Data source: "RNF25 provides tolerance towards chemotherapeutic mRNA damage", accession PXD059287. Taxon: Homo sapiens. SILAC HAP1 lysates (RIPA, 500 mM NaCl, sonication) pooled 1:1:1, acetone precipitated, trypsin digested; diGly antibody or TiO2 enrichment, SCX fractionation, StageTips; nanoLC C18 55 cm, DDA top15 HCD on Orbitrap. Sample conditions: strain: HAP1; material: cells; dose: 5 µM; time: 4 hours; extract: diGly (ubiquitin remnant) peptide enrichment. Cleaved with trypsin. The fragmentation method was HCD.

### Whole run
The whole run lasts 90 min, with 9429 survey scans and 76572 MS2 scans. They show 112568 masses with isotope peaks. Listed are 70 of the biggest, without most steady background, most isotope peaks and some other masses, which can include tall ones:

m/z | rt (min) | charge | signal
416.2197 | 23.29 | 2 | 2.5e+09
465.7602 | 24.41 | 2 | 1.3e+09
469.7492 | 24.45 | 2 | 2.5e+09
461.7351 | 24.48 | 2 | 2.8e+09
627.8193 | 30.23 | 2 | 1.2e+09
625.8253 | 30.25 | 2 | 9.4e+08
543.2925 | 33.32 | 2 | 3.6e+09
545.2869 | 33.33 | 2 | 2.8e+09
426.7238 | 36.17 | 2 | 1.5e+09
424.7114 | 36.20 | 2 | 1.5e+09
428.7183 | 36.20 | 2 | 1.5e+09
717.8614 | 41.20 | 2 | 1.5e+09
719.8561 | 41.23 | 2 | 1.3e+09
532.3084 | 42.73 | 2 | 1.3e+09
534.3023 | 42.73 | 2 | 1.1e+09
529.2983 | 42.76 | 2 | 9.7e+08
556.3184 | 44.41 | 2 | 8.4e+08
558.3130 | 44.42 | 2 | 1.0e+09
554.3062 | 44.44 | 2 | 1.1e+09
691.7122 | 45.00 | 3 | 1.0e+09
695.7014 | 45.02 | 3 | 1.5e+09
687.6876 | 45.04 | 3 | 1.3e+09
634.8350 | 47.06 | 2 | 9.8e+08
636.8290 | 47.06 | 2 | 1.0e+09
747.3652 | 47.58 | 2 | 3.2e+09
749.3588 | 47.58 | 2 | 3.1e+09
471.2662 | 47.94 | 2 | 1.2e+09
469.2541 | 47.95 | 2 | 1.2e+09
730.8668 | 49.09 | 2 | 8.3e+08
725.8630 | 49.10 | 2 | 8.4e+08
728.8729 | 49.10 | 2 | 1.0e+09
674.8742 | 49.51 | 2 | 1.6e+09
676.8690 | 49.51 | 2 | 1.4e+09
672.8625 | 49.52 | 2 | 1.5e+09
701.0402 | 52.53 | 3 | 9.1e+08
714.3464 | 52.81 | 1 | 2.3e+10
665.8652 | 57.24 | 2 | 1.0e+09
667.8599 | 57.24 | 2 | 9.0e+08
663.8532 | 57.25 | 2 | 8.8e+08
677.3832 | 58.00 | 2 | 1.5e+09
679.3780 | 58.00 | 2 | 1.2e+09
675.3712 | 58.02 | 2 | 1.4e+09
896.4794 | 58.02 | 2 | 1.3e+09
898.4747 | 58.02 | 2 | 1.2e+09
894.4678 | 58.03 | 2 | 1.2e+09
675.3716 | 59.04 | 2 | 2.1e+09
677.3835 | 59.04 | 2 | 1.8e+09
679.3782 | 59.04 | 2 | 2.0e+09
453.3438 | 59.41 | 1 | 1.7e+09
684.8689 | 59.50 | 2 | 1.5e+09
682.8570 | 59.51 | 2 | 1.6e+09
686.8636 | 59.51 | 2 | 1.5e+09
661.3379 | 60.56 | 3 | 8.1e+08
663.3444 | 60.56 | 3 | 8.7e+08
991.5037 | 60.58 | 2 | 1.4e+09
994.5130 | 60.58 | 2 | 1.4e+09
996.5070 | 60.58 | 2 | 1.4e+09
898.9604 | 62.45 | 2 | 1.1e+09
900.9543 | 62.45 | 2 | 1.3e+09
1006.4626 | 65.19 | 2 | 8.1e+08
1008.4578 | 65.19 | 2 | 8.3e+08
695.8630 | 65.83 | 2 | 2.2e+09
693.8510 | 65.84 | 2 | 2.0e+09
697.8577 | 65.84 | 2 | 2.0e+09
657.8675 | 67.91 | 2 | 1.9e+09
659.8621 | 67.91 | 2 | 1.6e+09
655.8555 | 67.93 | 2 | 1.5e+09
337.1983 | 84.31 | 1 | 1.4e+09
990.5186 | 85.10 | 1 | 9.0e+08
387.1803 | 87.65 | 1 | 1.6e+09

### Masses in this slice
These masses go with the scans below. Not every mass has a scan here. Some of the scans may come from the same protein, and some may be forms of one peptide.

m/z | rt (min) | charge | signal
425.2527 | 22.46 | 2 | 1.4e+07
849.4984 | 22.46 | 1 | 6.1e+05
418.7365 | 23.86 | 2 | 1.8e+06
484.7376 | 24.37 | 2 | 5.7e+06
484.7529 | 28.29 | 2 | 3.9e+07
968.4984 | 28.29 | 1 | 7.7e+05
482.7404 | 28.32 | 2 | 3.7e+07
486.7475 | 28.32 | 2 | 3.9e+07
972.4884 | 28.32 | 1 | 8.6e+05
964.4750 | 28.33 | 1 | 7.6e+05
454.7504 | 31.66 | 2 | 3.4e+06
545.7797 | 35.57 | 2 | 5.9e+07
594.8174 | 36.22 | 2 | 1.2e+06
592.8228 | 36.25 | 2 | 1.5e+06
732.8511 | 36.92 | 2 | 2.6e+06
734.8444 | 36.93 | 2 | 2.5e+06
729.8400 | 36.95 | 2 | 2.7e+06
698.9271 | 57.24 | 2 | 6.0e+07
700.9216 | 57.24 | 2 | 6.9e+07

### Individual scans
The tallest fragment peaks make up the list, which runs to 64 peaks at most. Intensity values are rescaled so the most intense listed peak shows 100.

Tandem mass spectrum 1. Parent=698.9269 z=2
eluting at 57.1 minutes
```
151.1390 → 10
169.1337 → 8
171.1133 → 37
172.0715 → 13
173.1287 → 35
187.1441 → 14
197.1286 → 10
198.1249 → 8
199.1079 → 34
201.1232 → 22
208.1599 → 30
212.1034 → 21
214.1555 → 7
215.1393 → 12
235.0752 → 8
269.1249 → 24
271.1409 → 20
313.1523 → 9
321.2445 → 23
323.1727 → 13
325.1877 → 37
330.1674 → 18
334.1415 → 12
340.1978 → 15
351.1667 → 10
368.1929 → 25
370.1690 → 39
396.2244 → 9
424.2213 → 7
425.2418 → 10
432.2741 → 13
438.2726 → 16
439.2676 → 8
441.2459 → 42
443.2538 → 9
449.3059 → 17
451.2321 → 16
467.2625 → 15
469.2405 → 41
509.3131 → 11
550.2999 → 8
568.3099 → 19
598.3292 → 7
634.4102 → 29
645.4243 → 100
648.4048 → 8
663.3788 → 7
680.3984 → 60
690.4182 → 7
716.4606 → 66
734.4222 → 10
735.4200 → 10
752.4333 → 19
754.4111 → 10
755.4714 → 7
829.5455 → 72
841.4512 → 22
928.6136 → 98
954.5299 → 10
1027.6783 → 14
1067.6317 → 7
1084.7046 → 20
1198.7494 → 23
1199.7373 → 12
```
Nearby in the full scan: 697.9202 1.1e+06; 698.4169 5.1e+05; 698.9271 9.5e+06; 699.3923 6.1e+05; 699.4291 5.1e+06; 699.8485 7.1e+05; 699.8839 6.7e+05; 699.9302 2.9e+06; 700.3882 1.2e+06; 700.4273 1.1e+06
Top candidate: TPNGVVLAPVQLGK(+4) (99%)
Assigned peaks: 151.1390 [y1], 169.1337 [PV-CO internal], 171.1133 [a2], 172.0715 [NG internal], 197.1286 [PV internal], 199.1079 [b2], 208.1599 [y2], 212.1034 [PN internal], 269.1249 [PNG internal], 271.1409 [NGV internal], 313.1523 [b3], 321.2445 [y3], 325.1877 [PVQ internal], 368.1929 [PNGV internal], 370.1690 [b4], 396.2244 [APVQ internal], 432.2741 [y4-NH3], 438.2726 [PVQL internal], 441.2459 [a5], 449.3059 [y4], 451.2321 [b5-H2O], 467.2625 [PNGVV internal], 469.2405 [b5], 550.2999 [b6-H2O], 568.3099 [b6], 645.4243 [y6], 648.4048 [y13²⁺], 663.3788 [b7-H2O], 690.4182 [prec-NH3²⁺], 716.4606 [y7], 734.4222 [b8-H2O], 752.4333 [b8], 829.5455 [y8], 928.6136 [y9], 1027.6783 [y10], 1084.7046 [y11], 1198.7494 [y12]

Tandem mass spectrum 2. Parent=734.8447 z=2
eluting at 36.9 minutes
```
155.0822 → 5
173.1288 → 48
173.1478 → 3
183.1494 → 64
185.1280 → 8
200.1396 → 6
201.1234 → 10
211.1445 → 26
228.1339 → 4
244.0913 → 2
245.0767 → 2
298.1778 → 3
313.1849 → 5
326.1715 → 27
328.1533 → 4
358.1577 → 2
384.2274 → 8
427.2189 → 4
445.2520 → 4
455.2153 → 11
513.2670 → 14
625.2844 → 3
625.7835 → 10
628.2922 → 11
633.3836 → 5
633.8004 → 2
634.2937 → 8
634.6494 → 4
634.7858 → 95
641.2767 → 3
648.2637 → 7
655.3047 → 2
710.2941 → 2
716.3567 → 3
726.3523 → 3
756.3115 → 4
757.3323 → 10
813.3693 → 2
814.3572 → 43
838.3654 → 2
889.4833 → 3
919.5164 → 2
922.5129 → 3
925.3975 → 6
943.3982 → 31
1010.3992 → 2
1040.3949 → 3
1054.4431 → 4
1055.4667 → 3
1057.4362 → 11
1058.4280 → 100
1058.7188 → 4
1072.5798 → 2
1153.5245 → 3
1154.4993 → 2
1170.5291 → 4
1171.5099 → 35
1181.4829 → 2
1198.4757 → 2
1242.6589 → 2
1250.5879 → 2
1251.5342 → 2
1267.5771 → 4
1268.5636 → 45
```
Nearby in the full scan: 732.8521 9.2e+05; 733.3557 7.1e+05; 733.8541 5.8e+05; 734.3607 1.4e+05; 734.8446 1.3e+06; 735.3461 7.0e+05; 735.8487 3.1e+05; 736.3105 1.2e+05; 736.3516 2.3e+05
Top candidate: SIPLDEGEDEAQR(+10) (99%)
Assigned peaks: 173.1288 [a2], 183.1494 [IP-CO internal], 185.1280 [y1], 201.1234 [b2], 211.1445 [IP internal], 245.0767 [DE internal], 298.1778 [b3], 313.1849 [y2], 326.1715 [PLD internal], 384.2274 [y3], 455.2153 [PLDE internal], 513.2670 [y4], 625.7835 [y11-H2O²⁺], 628.2922 [y5], 634.7858 [y11²⁺], 641.2767 [PLDEGE internal], 757.3323 [y6], 814.3572 [y7], 925.3975 [y8-H2O], 943.3982 [y8], 1058.4280 [y9], 1171.5099 [y10], 1251.5342 [y11-NH3], 1268.5636 [y11]

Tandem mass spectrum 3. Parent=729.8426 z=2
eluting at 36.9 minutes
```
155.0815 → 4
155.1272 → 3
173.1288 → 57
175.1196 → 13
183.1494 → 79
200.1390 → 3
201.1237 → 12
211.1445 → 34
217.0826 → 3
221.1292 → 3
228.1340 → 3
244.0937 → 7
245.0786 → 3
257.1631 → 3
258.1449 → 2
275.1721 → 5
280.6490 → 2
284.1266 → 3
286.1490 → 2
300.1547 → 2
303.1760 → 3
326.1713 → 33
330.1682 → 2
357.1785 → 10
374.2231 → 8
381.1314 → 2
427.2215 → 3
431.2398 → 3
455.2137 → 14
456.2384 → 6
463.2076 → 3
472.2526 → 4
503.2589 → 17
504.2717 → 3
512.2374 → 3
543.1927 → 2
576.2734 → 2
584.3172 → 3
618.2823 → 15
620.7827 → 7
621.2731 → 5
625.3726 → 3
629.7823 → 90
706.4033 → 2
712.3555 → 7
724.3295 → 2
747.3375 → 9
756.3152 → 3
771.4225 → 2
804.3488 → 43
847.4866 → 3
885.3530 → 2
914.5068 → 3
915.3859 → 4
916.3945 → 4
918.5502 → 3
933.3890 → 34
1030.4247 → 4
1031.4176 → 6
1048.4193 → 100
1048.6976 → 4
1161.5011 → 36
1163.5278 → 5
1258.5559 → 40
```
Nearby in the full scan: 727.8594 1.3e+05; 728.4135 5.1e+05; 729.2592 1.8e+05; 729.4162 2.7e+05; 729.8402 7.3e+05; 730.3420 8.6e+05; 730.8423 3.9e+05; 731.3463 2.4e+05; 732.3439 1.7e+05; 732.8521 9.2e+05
Relative to scan 2, this peptide measures about 10.00 Da lighter. Recurring here: scan 2's b2. Shifted by that mass: that scan's y1 to 175.1196, y2 to 303.1760, y4 to 503.2589, y5 to 618.2823, y6 to 747.3375.
Top candidate: SIPLDEGEDEAQR (99%)
Assigned peaks: 173.1288 [a2], 175.1196 [y1], 183.1494 [IP-CO internal], 201.1237 [b2], 211.1445 [IP internal], 217.0826 [DE-CO internal], 245.0786 [DE internal], 286.1490 [y2-NH3], 303.1760 [y2], 326.1713 [PLD internal], 455.2137 [PLDE internal], 503.2589 [y4], 512.2374 [PLDEG internal], 618.2823 [y5], 620.7827 [y11-H2O²⁺], 621.2731 [y11-NH3²⁺], 629.7823 [y11²⁺], 712.3555 [b7], 747.3375 [y6], 804.3488 [y7], 915.3859 [y8-H2O], 916.3945 [y8-H2O iso1], 933.3890 [y8], 1048.4193 [y9], 1161.5011 [y10], 1258.5559 [y11]

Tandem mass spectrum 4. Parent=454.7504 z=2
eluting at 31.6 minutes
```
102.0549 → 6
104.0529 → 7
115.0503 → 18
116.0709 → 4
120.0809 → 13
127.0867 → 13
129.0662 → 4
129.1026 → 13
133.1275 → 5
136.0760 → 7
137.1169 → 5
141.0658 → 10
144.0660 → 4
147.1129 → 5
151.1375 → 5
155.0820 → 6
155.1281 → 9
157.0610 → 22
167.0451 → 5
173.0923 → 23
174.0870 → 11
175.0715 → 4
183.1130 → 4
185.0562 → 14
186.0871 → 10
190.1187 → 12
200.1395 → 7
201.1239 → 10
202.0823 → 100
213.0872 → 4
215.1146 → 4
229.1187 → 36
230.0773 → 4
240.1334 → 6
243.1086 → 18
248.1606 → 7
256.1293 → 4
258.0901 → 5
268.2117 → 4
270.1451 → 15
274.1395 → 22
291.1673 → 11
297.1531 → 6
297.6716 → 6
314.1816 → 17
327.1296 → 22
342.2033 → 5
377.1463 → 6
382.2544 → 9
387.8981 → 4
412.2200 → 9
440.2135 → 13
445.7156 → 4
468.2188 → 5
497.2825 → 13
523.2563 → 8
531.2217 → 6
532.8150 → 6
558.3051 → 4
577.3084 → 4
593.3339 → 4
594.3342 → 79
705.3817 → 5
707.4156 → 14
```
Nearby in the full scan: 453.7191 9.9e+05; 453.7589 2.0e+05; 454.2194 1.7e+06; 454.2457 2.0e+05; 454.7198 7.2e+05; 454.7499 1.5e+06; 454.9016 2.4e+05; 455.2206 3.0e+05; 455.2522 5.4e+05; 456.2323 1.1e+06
Top candidate: SNLPDNLK(+8) (99%)
Assigned peaks: 137.1169 [y1-H2O], 155.1281 [y1], 174.0870 [a2], 185.0562 [b2-NH3], 202.0823 [b2], 268.2117 [y2], 297.1531 [b3-H2O], 297.6716 [y5²⁺], 327.1296 [PDN internal], 382.2544 [y3], 412.2200 [b4], 440.2135 [NLPD internal], 497.2825 [y4], 577.3084 [y5-NH3], 594.3342 [y5], 707.4156 [y6]

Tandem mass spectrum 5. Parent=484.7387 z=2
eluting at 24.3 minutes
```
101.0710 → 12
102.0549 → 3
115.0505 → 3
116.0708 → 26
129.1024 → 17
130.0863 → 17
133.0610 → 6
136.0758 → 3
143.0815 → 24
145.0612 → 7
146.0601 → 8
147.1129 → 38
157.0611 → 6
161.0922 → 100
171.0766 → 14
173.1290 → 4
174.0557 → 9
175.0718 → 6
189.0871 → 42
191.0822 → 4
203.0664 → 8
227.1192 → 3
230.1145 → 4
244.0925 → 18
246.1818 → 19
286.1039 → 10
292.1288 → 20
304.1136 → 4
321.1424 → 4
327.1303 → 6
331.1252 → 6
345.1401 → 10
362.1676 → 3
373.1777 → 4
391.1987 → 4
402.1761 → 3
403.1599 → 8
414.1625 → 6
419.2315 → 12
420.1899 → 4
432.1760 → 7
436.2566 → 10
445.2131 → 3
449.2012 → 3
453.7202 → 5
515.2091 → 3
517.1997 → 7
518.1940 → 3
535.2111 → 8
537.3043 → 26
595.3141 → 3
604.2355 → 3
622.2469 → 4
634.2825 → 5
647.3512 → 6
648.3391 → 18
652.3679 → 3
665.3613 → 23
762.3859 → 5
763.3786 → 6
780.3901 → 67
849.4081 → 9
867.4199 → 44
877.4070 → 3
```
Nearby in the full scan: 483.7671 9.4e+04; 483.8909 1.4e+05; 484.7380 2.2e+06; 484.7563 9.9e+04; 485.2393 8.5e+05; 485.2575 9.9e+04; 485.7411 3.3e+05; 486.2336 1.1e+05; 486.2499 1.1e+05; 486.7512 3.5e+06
Top candidate: TSDQTW(kyn)VK (90%)
Assigned peaks: 101.0710 [Q immonium], 129.1024 [y1-H2O], 130.0863 [y1-NH3], 147.1129 [y1], 161.0922 [a2], 171.0766 [b2-H2O], 175.0718 [SD-CO internal], 189.0871 [b2], 203.0664 [SD internal], 230.1145 [QT internal], 244.0925 [DQ internal], 246.1818 [y2], 286.1039 [b3-H2O], 292.1288 [TW(kyn) internal], 304.1136 [b3], 327.1303 [DQT-H2O internal], 331.1252 [SDQ internal], 345.1401 [DQT internal], 391.1987 [TW(kyn)V internal], 402.1761 [QTW(kyn)-H2O internal], 414.1625 [b4-H2O], 419.2315 [y3-NH3], 420.1899 [QTW(kyn) internal], 432.1760 [b4], 436.2566 [y3], 515.2091 [b5-H2O], 537.3043 [y4], 647.3512 [y5-H2O], 648.3391 [y5-NH3], 665.3613 [y5], 762.3859 [y6-H2O], 780.3901 [y6], 849.4081 [y7-H2O], 867.4199 [y7]

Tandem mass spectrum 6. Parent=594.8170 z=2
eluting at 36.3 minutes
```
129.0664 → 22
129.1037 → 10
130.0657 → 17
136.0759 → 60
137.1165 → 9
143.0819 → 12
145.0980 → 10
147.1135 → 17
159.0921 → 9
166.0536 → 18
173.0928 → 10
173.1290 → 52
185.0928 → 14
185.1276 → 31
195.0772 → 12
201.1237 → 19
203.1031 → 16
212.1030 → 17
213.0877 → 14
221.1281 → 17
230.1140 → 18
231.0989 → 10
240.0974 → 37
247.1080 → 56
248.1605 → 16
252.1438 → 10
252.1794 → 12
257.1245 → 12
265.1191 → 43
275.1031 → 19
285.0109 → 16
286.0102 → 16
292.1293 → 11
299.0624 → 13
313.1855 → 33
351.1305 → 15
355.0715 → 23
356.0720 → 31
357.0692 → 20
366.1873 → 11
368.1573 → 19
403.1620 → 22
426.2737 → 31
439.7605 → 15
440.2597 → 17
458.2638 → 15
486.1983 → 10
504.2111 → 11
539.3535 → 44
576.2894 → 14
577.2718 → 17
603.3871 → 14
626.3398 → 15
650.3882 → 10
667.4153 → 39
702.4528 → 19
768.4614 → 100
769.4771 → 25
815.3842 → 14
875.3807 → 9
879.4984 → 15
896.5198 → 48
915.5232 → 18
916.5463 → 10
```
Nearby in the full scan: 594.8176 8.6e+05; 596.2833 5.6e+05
Top candidate: EYQTQLIQR(+10) (99%)
Assigned peaks: 136.0759 [Y immonium], 185.1276 [y1], 265.1191 [a2], 275.1031 [b2-H2O], 313.1855 [y2], 403.1620 [b3-H2O], 426.2737 [y3], 439.7605 [y7-H2O²⁺], 504.2111 [b4-H2O], 539.3535 [y4], 650.3882 [y5-NH3], 667.4153 [y5], 768.4614 [y6], 879.4984 [y7-NH3], 896.5198 [y7]

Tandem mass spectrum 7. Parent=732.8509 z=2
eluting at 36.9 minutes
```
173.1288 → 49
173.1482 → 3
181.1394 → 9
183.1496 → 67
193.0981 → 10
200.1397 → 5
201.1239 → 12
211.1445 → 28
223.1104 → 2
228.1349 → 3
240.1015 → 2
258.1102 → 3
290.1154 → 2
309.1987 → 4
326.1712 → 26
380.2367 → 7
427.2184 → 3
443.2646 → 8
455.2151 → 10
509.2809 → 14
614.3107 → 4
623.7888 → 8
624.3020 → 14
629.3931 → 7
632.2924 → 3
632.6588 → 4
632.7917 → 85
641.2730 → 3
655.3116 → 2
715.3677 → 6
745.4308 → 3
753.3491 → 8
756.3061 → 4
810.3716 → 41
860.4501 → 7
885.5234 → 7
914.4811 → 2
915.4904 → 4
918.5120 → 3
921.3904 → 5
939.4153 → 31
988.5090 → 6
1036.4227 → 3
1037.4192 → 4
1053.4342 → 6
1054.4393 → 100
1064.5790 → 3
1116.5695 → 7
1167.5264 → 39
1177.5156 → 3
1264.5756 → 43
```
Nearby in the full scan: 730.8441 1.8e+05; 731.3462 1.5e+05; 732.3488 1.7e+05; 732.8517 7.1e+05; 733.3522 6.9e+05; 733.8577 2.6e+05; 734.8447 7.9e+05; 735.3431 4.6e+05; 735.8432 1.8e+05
Against scan 3, the neutral mass is about 6.02 Da heavier. Shared peaks include scan 3's b2. Moved by the same mass: that scan's y1 to 181.1394, y2 to 309.1987, y4 to 509.2809, y5 to 624.3020, y6 to 753.3491.
Top candidate: SIPLDEGEDEAQR(+6) (99%)
Assigned peaks: 173.1288 [a2], 181.1394 [y1], 183.1496 [IP-CO internal], 201.1239 [b2], 211.1445 [IP internal], 309.1987 [y2], 326.1712 [PLD internal], 380.2367 [y3], 455.2151 [PLDE internal], 509.2809 [y4], 623.7888 [y11-H2O²⁺], 624.3020 [y5], 632.7917 [y11²⁺], 753.3491 [y6], 810.3716 [y7], 939.4153 [y8], 1036.4227 [y9-H2O], 1037.4192 [y9-NH3], 1054.4393 [y9], 1167.5264 [y10], 1264.5756 [y11]

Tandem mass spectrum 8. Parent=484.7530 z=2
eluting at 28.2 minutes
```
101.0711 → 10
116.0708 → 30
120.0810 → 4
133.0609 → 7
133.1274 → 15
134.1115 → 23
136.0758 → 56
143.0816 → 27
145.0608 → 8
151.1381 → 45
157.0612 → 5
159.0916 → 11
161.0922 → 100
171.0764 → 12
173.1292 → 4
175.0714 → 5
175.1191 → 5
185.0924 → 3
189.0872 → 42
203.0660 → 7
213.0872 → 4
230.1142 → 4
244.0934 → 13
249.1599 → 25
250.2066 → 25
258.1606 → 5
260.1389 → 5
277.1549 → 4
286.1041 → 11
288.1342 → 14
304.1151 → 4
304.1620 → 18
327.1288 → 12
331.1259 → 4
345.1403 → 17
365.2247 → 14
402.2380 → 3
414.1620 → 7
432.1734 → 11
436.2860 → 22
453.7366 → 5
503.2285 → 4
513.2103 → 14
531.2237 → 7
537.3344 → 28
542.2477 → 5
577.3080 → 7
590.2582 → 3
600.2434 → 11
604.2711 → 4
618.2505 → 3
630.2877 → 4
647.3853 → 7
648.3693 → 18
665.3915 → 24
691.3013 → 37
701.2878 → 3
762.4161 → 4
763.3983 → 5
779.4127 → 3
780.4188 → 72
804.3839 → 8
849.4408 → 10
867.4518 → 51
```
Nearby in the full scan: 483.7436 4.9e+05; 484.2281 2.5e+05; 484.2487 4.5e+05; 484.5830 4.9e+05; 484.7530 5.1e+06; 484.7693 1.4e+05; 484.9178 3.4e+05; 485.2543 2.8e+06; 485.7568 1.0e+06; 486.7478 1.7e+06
Same precursor as scan 5, but 4 min later. A modification may sit on another residue here, which would move the fragments between the two sites. The peaks in common include scan 5's b2, b3 and b4.
Top candidate: TSDQTWVK(+4) (99%)
Assigned peaks: 101.0711 [Q immonium], 133.1274 [y1-H2O], 134.1115 [y1-NH3], 151.1381 [y1], 159.0916 [W immonium], 161.0922 [a2], 171.0764 [b2-H2O], 175.0714 [SD-CO internal], 189.0872 [b2], 203.0660 [SD internal], 230.1142 [QT internal], 244.0934 [DQ internal], 250.2066 [y2], 260.1389 [TW-CO internal], 286.1041 [b3-H2O], 288.1342 [TW internal], 304.1151 [b3], 327.1288 [DQT-H2O internal], 331.1259 [SDQ internal], 345.1403 [DQT internal], 414.1620 [b4-H2O], 432.1734 [b4], 436.2860 [y3], 531.2237 [DQTW internal], 537.3344 [y4], 647.3853 [y5-H2O], 648.3693 [y5-NH3], 665.3915 [y5], 701.2878 [b6-H2O], 762.4161 [y6-H2O], 763.3983 [y6-NH3], 780.4188 [y6], 849.4408 [y7-H2O], 867.4518 [y7]

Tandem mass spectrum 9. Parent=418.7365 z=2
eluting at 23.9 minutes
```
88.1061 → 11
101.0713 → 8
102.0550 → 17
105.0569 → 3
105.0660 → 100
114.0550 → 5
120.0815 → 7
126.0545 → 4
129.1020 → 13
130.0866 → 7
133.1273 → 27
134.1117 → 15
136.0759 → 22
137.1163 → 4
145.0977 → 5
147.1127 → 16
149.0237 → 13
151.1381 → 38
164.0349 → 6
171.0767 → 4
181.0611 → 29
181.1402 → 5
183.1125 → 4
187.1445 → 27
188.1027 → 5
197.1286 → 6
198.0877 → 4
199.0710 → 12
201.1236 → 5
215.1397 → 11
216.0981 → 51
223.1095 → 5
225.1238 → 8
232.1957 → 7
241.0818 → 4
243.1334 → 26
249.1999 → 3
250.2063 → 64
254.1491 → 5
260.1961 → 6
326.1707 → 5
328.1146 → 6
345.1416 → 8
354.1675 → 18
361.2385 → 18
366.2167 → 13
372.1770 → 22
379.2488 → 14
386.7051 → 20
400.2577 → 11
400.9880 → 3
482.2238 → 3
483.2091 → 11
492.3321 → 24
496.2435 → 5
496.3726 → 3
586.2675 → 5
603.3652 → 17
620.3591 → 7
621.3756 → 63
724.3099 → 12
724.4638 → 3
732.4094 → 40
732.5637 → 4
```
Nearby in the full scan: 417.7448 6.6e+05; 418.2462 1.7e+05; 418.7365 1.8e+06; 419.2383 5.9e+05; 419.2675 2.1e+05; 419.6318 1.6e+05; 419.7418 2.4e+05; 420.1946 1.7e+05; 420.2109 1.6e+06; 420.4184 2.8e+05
Top candidate: SQELEVK(+4) (99%)
Assigned peaks: 101.0713 [Q immonium], 102.0550 [E immonium], 133.1273 [y1-H2O], 134.1117 [y1-NH3], 151.1381 [y1], 188.1027 [a2], 198.0877 [b2-H2O], 199.0710 [b2-NH3], 215.1397 [EL-CO internal], 216.0981 [b2], 225.1238 [EL-H2O internal], 232.1957 [y2-H2O], 243.1334 [EL internal], 250.2063 [y2], 328.1146 [b3-NH3], 345.1416 [b3], 354.1675 [ELE-H2O internal], 361.2385 [y3-H2O], 366.2167 [y6-H2O²⁺], 372.1770 [ELE internal], 379.2488 [y3], 492.3321 [y4], 603.3652 [y5-H2O], 621.3756 [y5], 732.4094 [y6-NH3]

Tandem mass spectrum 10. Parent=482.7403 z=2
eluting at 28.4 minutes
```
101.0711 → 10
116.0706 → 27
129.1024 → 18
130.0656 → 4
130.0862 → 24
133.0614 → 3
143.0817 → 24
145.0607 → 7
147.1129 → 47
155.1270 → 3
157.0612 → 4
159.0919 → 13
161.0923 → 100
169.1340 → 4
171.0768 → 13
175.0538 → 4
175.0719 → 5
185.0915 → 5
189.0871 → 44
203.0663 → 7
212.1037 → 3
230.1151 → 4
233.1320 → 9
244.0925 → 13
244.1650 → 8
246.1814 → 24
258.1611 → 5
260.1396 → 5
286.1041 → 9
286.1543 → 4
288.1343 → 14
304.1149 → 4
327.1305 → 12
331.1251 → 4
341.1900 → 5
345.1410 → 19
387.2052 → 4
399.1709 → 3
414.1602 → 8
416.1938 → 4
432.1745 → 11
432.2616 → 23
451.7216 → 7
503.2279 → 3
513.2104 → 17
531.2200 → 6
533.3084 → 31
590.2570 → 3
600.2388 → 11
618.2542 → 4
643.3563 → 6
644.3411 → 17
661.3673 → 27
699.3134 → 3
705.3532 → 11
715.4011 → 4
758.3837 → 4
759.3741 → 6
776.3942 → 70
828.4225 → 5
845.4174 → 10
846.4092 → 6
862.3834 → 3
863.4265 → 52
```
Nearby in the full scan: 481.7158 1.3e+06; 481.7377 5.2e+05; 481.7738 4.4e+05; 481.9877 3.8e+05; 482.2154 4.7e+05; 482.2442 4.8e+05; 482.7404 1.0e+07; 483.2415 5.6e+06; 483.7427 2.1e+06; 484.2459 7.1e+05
Compared with scan 5, this peptide measures about 4.00 Da lighter. Recurring here: scan 5's b2, b3, b4, y1 and y2. Moved by the same mass: that scan's y3 to 432.2616, y4 to 533.3084, y5 to 661.3673, y6 to 776.3942, y7 to 863.4265.
Top candidate: TSDQTWVK (99%)
Assigned peaks: 101.0711 [Q immonium], 129.1024 [y1-H2O], 130.0862 [y1-NH3], 147.1129 [y1], 159.0919 [W immonium], 161.0923 [a2], 171.0768 [b2-H2O], 175.0719 [SD-CO internal], 189.0871 [b2], 203.0663 [SD internal], 212.1037 [QT-H2O internal], 230.1151 [QT internal], 244.0925 [DQ internal], 246.1814 [y2], 258.1611 [WV-CO internal], 260.1396 [TW-CO internal], 286.1041 [b3-H2O], 286.1543 [WV internal], 288.1343 [TW internal], 304.1149 [b3], 327.1305 [DQT-H2O internal], 331.1251 [SDQ internal], 345.1410 [DQT internal], 387.2052 [TWV internal], 414.1602 [b4-H2O], 416.1938 [QTW internal], 432.1745 [b4], 432.2616 [y3], 531.2200 [DQTW internal], 533.3084 [y4], 643.3563 [y5-H2O], 644.3411 [y5-NH3], 661.3673 [y5], 758.3837 [y6-H2O], 759.3741 [y6-NH3], 776.3942 [y6], 845.4174 [y7-H2O], 863.4265 [y7]

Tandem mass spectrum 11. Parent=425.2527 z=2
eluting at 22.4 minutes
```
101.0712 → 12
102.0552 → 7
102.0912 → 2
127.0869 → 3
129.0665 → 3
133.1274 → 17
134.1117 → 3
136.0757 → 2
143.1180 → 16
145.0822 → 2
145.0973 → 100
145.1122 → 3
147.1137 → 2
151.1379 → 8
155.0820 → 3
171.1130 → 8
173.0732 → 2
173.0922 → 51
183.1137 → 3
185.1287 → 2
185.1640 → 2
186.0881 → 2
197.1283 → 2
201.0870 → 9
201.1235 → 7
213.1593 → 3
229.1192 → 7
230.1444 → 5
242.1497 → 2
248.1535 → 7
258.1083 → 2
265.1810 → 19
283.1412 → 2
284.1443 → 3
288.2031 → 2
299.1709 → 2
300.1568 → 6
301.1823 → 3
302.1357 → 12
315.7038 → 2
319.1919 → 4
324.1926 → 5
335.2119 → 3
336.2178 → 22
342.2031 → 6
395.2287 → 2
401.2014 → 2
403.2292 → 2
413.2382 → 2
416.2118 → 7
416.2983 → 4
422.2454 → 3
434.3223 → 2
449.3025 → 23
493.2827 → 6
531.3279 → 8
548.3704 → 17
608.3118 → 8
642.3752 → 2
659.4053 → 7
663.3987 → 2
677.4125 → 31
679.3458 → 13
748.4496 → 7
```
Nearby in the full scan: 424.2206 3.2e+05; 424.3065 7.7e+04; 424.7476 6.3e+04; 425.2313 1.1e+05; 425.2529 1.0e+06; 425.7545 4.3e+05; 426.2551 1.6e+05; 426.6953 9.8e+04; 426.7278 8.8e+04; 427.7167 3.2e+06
Top candidate: TAEVLANK(+4) (99%)
Assigned peaks: 102.0552 [E immonium], 133.1274 [y1-H2O], 134.1117 [y1-NH3], 145.0973 [a2], 151.1379 [y1], 155.0820 [b2-H2O], 173.0922 [b2], 185.1287 [LA internal], 185.1640 [VL-CO internal], 186.0881 [AN internal], 201.0870 [AE internal], 201.1235 [EV-CO internal], 213.1593 [VL internal], 229.1192 [EV internal], 248.1535 [y2-NH3], 265.1810 [y2], 299.1709 [LAN internal], 300.1568 [AEV internal], 302.1357 [b3], 319.1919 [y3-NH3], 324.1926 [EVL-H2O internal], 336.2178 [y3], 342.2031 [EVL internal], 401.2014 [b4], 413.2382 [AEVL internal], 449.3025 [y4], 548.3704 [y5], 659.4053 [y6-H2O], 677.4125 [y6], 748.4496 [y7]

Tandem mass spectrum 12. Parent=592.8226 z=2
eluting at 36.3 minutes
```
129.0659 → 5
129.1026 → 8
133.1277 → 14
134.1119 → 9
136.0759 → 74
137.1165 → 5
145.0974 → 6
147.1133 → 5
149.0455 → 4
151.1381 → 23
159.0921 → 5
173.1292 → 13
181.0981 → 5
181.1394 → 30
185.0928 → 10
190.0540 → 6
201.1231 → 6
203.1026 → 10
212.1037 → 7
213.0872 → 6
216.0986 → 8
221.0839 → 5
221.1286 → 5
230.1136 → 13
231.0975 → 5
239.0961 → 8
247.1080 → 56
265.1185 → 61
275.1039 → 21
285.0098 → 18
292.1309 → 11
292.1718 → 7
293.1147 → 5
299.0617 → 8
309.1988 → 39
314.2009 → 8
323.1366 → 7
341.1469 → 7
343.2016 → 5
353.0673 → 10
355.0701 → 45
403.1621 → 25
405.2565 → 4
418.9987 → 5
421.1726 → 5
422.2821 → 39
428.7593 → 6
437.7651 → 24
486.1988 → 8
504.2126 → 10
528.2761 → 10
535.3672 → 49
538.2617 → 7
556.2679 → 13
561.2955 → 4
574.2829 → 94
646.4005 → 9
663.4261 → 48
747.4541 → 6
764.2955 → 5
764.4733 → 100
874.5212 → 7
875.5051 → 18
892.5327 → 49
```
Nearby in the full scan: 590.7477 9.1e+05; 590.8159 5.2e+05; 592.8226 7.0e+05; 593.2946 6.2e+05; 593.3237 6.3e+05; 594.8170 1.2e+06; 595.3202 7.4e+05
Compared with scan 6, the neutral mass is about 3.99 Da lighter. Shifted by that mass: scan 6's y1 to 181.1394, y2 to 309.1988, y3 to 422.2821, y4 to 535.3672, y5 to 663.4261.
Top candidate: EYQTQLIQR(+6) (99%)
Assigned peaks: 136.0759 [Y immonium], 181.1394 [y1], 212.1037 [QT-H2O internal], 230.1136 [QT internal], 265.1185 [a2], 275.1039 [b2-H2O], 292.1309 [YQ internal], 292.1718 [y2-NH3], 293.1147 [b2], 309.1988 [y2], 403.1621 [b3-H2O], 405.2565 [y3-NH3], 421.1726 [b3], 422.2821 [y3], 437.7651 [y7-H2O²⁺], 504.2126 [b4-H2O], 535.3672 [y4], 646.4005 [y5-NH3], 663.4261 [y5], 747.4541 [y6-NH3], 764.4733 [y6], 874.5212 [y7-H2O], 875.5051 [y7-NH3], 892.5327 [y7]

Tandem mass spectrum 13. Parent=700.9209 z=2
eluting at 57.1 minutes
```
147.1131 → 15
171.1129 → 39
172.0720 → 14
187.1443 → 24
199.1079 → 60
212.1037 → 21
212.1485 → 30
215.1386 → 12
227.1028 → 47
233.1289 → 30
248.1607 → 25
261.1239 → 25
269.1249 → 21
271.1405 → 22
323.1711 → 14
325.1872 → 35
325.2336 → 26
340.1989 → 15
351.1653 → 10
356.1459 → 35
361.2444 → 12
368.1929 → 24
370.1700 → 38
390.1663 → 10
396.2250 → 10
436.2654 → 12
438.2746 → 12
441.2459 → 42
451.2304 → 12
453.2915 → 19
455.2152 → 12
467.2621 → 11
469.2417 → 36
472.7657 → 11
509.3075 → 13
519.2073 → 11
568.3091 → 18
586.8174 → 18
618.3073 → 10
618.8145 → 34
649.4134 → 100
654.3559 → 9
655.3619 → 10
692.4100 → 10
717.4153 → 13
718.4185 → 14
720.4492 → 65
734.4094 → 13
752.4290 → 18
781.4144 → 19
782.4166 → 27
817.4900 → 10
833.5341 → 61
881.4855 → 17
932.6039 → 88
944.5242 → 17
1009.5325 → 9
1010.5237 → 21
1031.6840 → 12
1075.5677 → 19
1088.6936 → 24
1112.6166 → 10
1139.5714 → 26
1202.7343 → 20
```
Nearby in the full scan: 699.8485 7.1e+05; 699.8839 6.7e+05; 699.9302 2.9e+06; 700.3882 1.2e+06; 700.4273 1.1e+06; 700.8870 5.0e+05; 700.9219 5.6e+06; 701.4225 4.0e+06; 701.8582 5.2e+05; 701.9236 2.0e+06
Relative to scan 1, this peptide measures about 3.99 Da heavier. Shared peaks include scan 1's b2, b4, b5, b6 and b8. Moved by the same mass: scan 1's y2 to 212.1485, y3 to 325.2336, y4 to 453.2915, y6 to 649.4134, y7 to 720.4492.
Top candidate: TPNGVVLAPVQLGK(+8) (99%)
Assigned peaks: 171.1129 [a2], 172.0720 [NG internal], 199.1079 [b2], 212.1037 [PN internal], 212.1485 [y2], 269.1249 [PNG internal], 271.1405 [NGV internal], 325.1872 [PVQ internal], 325.2336 [y3], 368.1929 [PNGV internal], 370.1700 [b4], 396.2250 [APVQ internal], 436.2654 [y4-NH3], 438.2746 [PVQL internal], 441.2459 [a5], 451.2304 [b5-H2O], 453.2915 [y4], 467.2621 [PNGVV internal], 469.2417 [b5], 568.3091 [b6], 649.4134 [y6], 692.4100 [prec-NH3²⁺], 720.4492 [y7], 752.4290 [b8], 833.5341 [y8], 932.6039 [y9], 1088.6936 [y11], 1202.7343 [y12]

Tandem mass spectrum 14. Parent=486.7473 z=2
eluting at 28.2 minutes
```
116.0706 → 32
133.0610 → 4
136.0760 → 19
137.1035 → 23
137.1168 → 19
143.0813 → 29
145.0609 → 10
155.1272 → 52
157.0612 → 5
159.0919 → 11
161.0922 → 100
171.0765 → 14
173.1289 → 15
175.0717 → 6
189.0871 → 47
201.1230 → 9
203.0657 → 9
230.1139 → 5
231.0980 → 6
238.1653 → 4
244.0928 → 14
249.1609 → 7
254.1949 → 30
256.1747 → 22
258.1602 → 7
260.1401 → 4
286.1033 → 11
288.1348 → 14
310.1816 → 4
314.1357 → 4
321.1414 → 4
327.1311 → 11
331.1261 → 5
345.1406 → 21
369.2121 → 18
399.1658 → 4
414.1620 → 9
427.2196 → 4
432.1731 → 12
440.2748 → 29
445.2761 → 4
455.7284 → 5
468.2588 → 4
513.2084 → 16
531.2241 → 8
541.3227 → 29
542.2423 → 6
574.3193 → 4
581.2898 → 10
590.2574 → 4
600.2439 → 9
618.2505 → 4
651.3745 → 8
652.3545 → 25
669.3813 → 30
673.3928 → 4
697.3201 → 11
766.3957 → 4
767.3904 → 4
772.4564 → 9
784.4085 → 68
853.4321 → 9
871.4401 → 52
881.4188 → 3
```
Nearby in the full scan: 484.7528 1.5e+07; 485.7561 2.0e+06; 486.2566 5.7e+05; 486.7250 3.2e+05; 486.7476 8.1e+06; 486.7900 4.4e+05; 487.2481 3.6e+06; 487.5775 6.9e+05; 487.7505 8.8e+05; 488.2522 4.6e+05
Compared with scan 10, this peptide measures about 8.01 Da heavier. The peaks in common include that scan's b2 and b4. Moved by the same mass: scan 10's y1 to 155.1272, y2 to 254.1949, y3 to 440.2748, y4 to 541.3227, y5 to 669.3813.
Top candidate: TSDQTWVK(+8) (99%)
Assigned peaks: 137.1168 [y1-H2O], 155.1272 [y1], 159.0919 [W immonium], 161.0922 [a2], 171.0765 [b2-H2O], 175.0717 [SD-CO internal], 189.0871 [b2], 203.0657 [SD internal], 230.1139 [QT internal], 244.0928 [DQ internal], 254.1949 [y2], 260.1401 [TW-CO internal], 286.1033 [b3-H2O], 288.1348 [TW internal], 327.1311 [DQT-H2O internal], 331.1261 [SDQ internal], 345.1406 [DQT internal], 414.1620 [b4-H2O], 427.2196 [y7-H2O²⁺], 432.1731 [b4], 440.2748 [y3], 531.2241 [DQTW internal], 541.3227 [y4], 651.3745 [y5-H2O], 652.3545 [y5-NH3], 669.3813 [y5], 766.3957 [y6-H2O], 784.4085 [y6], 853.4321 [y7-H2O], 871.4401 [y7]

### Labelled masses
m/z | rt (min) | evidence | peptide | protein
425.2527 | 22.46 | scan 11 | TAEVLANK(+4) | DYNC1H1
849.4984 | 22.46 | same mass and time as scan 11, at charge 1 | TAEVLANK(+4) | DYNC1H1
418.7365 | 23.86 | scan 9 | SQELEVK(+4) | DYNC1H1
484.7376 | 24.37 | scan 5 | TSDQTW(kyn)VK | DYNC1H1
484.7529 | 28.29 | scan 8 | TSDQTWVK(+4) | DYNC1H1
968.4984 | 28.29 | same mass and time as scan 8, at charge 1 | TSDQTWVK(+4) | DYNC1H1
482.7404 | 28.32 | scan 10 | TSDQTWVK | DYNC1H1
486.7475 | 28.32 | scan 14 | TSDQTWVK(+8) | DYNC1H1
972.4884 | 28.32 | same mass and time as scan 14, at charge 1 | TSDQTWVK(+8) | DYNC1H1
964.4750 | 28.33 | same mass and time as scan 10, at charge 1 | TSDQTWVK | DYNC1H1
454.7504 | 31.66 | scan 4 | SNLPDNLK(+8) | DYNC1H1
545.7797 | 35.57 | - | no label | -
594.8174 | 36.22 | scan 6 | EYQTQLIQR(+10) | DYNC1H1
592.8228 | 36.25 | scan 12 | EYQTQLIQR(+6) | DYNC1H1
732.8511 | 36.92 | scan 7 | SIPLDEGEDEAQR(+6) | DYNC1H1
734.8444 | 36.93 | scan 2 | SIPLDEGEDEAQR(+10) | DYNC1H1
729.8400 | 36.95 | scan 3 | SIPLDEGEDEAQR | DYNC1H1
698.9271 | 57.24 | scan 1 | TPNGVVLAPVQLGK(+4) | DYNC1H1
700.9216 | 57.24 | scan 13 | TPNGVVLAPVQLGK(+8) | DYNC1H1

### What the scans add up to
- Scans 1, 2, 3, 4, 5, 6, 7, 8, 9, 10, 11, 12, 13 and 14: 7 peptides of Cytoplasmic dynein 1 heavy chain 1 (DYNC1H1, Q14204). These scans cover residues 603-611, 2026-2033, 2061-2068, 2384-2396, 2644-2657, 2695-2702 and 3226-3232 of its 4646 residues.